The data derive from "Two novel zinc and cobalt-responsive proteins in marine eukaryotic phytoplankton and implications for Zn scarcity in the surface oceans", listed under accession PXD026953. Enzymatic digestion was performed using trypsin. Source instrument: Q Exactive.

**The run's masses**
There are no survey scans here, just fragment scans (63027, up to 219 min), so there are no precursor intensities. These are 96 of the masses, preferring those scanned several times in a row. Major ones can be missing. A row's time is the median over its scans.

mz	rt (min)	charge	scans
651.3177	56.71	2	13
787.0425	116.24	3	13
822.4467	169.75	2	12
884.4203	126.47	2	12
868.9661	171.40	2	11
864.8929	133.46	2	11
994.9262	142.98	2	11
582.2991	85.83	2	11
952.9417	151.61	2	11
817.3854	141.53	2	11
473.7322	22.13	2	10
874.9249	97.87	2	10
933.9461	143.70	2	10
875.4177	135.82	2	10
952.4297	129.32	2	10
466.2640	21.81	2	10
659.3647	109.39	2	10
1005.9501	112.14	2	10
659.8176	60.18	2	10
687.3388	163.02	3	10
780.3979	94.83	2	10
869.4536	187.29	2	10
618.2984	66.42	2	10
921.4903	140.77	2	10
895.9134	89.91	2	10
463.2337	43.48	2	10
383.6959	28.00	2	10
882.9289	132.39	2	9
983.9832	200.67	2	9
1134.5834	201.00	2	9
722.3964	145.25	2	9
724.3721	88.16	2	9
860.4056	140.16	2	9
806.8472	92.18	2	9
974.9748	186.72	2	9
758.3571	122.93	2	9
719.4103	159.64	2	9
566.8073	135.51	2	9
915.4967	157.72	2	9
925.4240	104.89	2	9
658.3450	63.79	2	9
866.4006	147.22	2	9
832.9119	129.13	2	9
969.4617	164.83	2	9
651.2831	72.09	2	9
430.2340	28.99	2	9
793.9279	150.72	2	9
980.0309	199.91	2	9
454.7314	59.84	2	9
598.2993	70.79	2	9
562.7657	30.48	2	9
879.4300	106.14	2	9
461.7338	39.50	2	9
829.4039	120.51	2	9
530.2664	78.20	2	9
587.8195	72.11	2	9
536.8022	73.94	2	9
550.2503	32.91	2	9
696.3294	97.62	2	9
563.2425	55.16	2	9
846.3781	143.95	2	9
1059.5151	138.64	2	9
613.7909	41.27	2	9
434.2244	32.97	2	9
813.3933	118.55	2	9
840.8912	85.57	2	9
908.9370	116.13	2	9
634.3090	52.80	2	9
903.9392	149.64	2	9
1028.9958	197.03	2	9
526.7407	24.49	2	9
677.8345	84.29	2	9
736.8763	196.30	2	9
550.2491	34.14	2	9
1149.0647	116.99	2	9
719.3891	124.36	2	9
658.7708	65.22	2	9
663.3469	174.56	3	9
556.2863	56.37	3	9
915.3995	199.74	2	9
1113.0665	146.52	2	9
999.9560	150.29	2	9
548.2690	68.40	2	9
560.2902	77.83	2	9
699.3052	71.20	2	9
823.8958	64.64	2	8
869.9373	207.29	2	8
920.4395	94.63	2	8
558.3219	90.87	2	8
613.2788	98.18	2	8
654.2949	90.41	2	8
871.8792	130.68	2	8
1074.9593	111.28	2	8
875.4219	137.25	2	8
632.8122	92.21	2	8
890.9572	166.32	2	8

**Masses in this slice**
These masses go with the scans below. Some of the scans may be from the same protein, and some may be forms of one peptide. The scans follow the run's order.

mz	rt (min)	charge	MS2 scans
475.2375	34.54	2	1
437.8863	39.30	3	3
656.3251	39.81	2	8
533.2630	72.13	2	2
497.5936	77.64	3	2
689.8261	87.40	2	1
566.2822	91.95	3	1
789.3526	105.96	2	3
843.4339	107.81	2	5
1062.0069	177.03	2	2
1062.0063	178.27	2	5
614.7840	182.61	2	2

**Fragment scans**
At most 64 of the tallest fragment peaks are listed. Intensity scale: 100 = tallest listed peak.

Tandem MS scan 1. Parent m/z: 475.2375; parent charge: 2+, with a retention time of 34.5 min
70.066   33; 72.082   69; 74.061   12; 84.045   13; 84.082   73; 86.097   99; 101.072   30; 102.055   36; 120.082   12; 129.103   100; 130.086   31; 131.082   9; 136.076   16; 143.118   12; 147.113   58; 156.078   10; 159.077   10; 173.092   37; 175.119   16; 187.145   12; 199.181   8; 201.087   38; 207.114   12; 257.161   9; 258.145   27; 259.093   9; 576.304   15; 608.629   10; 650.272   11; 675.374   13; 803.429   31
Likeliest peptide: no confident match

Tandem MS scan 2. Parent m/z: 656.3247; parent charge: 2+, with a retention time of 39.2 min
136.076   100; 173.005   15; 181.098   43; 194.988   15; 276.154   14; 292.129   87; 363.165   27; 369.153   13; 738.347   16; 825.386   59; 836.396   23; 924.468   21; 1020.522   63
Likeliest peptide: YQALSTEKDEK [90%]
Peak labels: 276.15 y2; 836.40 y7; 1020.52 y9; 292.13 b2; 363.17 b3; 136.08 imm. Y

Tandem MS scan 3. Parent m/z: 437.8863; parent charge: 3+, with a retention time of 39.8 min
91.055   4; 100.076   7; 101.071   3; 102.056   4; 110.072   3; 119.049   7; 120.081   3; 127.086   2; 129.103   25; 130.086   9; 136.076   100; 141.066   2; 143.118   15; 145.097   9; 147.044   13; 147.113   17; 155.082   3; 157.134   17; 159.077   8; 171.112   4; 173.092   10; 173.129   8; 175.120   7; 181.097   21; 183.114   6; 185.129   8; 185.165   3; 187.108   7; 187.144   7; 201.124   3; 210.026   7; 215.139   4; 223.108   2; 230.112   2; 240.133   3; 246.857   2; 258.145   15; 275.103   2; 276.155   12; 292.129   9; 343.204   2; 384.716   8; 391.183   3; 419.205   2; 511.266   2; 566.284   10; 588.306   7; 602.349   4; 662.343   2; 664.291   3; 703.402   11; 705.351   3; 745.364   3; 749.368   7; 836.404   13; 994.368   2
Same neutral mass as scan 2, in a different charge state. Shared peaks include scan 2's b2, y2 and y7.
Likeliest peptide: YQALSTEKDEK [99%]
Peak labels: 147.11 y1; 276.16 y2; 391.18 y3; 749.37 y6; 836.40 y7; 292.13 b2; 129.10 y1-H2O; 130.09 y1-NH3; 258.15 y2-H2O; 566.28 y10-NH3++; 275.10 b2-NH3; 157.13 internal AL-CO; 173.13 internal LS-CO; 183.11 internal LS-H2O; 185.13 internal AL; 201.12 internal LS; 101.07 imm. Q; 102.06 imm. E; 136.08 imm. Y

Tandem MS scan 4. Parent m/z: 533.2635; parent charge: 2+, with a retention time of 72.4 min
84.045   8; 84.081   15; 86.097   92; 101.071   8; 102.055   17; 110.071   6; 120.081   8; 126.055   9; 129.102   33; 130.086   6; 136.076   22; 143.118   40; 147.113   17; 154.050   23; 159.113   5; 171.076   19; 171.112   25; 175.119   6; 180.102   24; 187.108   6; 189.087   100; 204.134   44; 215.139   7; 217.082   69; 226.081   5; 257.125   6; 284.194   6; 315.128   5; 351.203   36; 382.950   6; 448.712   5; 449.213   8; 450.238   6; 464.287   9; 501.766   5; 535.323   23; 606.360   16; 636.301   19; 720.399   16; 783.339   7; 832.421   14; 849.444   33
Likeliest peptide: SEENAALFGK [99%]
Peak labels: 147.11 y1; 204.13 y2; 351.20 y3; 464.29 y4; 535.32 y5; 606.36 y6; 720.40 y7; 849.44 y8; 217.08 b2; 129.10 y1-H2O; 130.09 y1-NH3; 187.11 y2-NH3; 832.42 y8-NH3; 189.09 a2; 257.13 internal NAA; 315.13 internal ENA; 84.05 imm. E-H2O; 84.08 imm. K-NH3; 86.10 imm. L/I; 102.06 imm. E; 120.08 imm. F

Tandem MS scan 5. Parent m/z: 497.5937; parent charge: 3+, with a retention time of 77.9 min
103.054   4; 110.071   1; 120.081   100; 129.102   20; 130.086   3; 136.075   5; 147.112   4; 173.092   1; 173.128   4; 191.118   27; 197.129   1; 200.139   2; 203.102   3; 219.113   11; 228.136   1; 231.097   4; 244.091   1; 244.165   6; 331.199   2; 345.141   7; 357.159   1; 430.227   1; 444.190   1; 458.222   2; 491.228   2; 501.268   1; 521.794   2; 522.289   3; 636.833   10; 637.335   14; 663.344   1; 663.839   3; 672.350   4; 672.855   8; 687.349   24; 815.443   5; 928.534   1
Likeliest peptide: FATENLKPVC(+57.02)SPK [99%]
Peak labels: 147.11 y1; 244.17 y2; 331.20 y3; 491.23 y4; 687.35 y6; 815.44 y7; 928.53 y8; 521.79 y9++; 636.83 y11++; 672.35 y12++; 219.11 b2; 129.10 y1-H2O; 130.09 y1-NH3; 663.34 y12-H2O++; 191.12 a2; 173.09 internal AT; 197.13 internal PV; 200.14 internal NL-CO; 203.10 internal TE-CO; 228.14 internal NL; 231.10 internal TE; 244.09 internal EN; 345.14 internal TEN; 357.16 internal PVC(+57.02); 444.19 internal PVC(+57.02)S; 458.22 internal TENL; 120.08 imm. F; 637.34 y11++ M+1

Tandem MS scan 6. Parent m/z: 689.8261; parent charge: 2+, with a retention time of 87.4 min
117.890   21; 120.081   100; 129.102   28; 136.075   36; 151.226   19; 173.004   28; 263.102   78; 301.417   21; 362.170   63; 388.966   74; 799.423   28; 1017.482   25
Likeliest peptide: FDVLQSEDSPNK [60%]
Peak labels: 1017.48 y9; 263.10 b2; 362.17 b3; 129.10 y1-H2O; 120.08 imm. F

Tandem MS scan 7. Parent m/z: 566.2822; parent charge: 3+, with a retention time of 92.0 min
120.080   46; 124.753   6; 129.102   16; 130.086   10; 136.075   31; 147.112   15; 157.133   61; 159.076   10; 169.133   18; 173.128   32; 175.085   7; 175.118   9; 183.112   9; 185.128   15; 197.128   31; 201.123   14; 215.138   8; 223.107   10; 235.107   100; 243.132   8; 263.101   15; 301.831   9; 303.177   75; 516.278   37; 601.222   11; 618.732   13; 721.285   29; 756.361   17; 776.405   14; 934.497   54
Likeliest peptide: no reliable match

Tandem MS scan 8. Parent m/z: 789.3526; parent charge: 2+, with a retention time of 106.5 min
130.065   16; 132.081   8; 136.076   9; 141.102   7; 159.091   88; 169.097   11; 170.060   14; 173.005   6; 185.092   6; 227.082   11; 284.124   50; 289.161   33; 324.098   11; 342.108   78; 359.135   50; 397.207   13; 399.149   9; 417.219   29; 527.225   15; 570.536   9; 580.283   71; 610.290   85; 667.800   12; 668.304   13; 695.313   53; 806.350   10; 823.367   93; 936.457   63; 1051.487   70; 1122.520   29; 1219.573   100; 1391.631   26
Likeliest peptide: WGDPADLQDYQGGR [99%]
Peak labels: 289.16 y3; 417.22 y4; 580.28 y5; 695.31 y6; 823.37 y7; 936.46 y8; 1051.49 y9; 1122.52 y10; 1219.57 y11; 610.29 y11++; 667.80 y12++; 1391.63 y13; 359.14 b3; 527.23 b5; 806.35 y7-NH3; 141.10 internal PA-CO; 169.10 internal PA; 284.12 internal DPA; 397.21 internal PADL; 399.15 internal DPAD; 136.08 imm. Y; 159.09 imm. W; 668.30 y12++ M+1

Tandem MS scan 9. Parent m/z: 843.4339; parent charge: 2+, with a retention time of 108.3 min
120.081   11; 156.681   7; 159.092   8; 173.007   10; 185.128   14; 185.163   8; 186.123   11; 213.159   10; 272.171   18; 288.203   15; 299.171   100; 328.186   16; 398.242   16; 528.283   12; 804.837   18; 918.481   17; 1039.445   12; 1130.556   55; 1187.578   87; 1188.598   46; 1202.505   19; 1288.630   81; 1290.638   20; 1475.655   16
Likeliest peptide: ALNVTGPDGSFVQGAPR [99%]
Peak labels: 272.17 y2; 528.28 y5; 918.48 y9; 1130.56 y11; 1187.58 y12; 1288.63 y13; 185.13 b2; 299.17 b3; 398.24 b4; 120.08 imm. F

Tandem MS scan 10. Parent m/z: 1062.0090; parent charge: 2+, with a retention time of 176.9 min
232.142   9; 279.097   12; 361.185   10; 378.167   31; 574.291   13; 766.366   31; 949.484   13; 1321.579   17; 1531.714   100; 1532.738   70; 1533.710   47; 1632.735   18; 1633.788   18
Likeliest peptide: YDVLTPLAQC(+57.02)LTQESGDGR [90%]
Peak labels: 232.14 y2; 1321.58 y12; 1531.71 y14; 766.37 y14++; 1632.74 y15; 279.10 b2; 378.17 b3; 574.29 b5-H2O

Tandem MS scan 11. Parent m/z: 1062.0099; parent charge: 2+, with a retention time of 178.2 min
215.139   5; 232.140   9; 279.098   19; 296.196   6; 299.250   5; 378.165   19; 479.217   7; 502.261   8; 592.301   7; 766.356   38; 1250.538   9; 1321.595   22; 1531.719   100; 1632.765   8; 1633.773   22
The same precursor as scan 10. The peaks in common include scan 10's b2, b3, y2, y12, y14 and y14++.
Likeliest peptide: YDVLTPLAQC(+57.02)LTQESGDGR [90%]
Peak labels: 232.14 y2; 1250.54 y11; 1321.60 y12; 1531.72 y14; 766.36 y14++; 279.10 b2; 378.17 b3; 592.30 b5; 1632.77 b14; 215.14 internal LT

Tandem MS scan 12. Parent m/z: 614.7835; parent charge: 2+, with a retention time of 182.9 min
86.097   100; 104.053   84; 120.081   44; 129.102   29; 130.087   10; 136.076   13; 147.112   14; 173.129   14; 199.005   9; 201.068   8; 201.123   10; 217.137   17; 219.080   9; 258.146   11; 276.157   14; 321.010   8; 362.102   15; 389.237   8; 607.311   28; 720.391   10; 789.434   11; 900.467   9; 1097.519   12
Likeliest peptide: MDDFLSMIEK [99%]
Peak labels: 147.11 y1; 276.16 y2; 389.24 y3; 607.31 y5; 720.39 y6; 1097.52 y9; 362.10 b3; 129.10 y1-H2O; 130.09 y1-NH3; 258.15 y2-H2O; 219.08 a2; 173.13 internal LS-CO; 201.12 internal LS; 86.10 imm. L/I; 104.05 imm. M; 120.08 imm. F

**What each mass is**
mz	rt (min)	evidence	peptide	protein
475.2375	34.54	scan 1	unlabelled	-
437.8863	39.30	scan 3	YQALSTEKDEK	Thioredoxin domain-containing protein (B8C4S9)
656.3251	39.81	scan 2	YQALSTEKDEK	Thioredoxin domain-containing protein (B8C4S9)
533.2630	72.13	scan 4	SEENAALFGK	Uncharacterized protein (B8BYQ5)
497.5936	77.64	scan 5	FATENLKPVC(+57.02)SPK	Thioredoxin domain-containing protein (B8C4S9)
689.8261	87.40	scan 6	FDVLQSEDSPNK (uncertain)	ABM domain-containing protein (B8LE22), if the peptide is right
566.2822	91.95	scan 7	unlabelled	-
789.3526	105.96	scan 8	WGDPADLQDYQGGR	Thioredoxin domain-containing protein (B8C4S9)
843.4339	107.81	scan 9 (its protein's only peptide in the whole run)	ALNVTGPDGSFVQGAPR	Cold-shock DNA-binding domain-containing protein (B8C1C4) (rests on one peptide)
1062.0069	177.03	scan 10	YDVLTPLAQC(+57.02)LTQESGDGR	Uncharacterized protein (B8BYQ5)
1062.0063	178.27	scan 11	YDVLTPLAQC(+57.02)LTQESGDGR	Uncharacterized protein (B8BYQ5)
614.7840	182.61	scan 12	MDDFLSMIEK	ABM domain-containing protein (B8LE22)

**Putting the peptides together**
- Scans 2, 3, 5 and 8: 3 peptides of Thioredoxin domain-containing protein (THAPSDRAFT_28842, B8C4S9, Thalassiosira pseudonana). These scans cover residues 46-59, 67-79 and 132-142 of its 169 residues.
- Scans 4, 10 and 11: 2 peptides of Uncharacterized protein (THAPSDRAFT_21916, B8BYQ5, Thalassiosira pseudonana). These scans cover residues 96-114 and 238-247 of its 556 residues.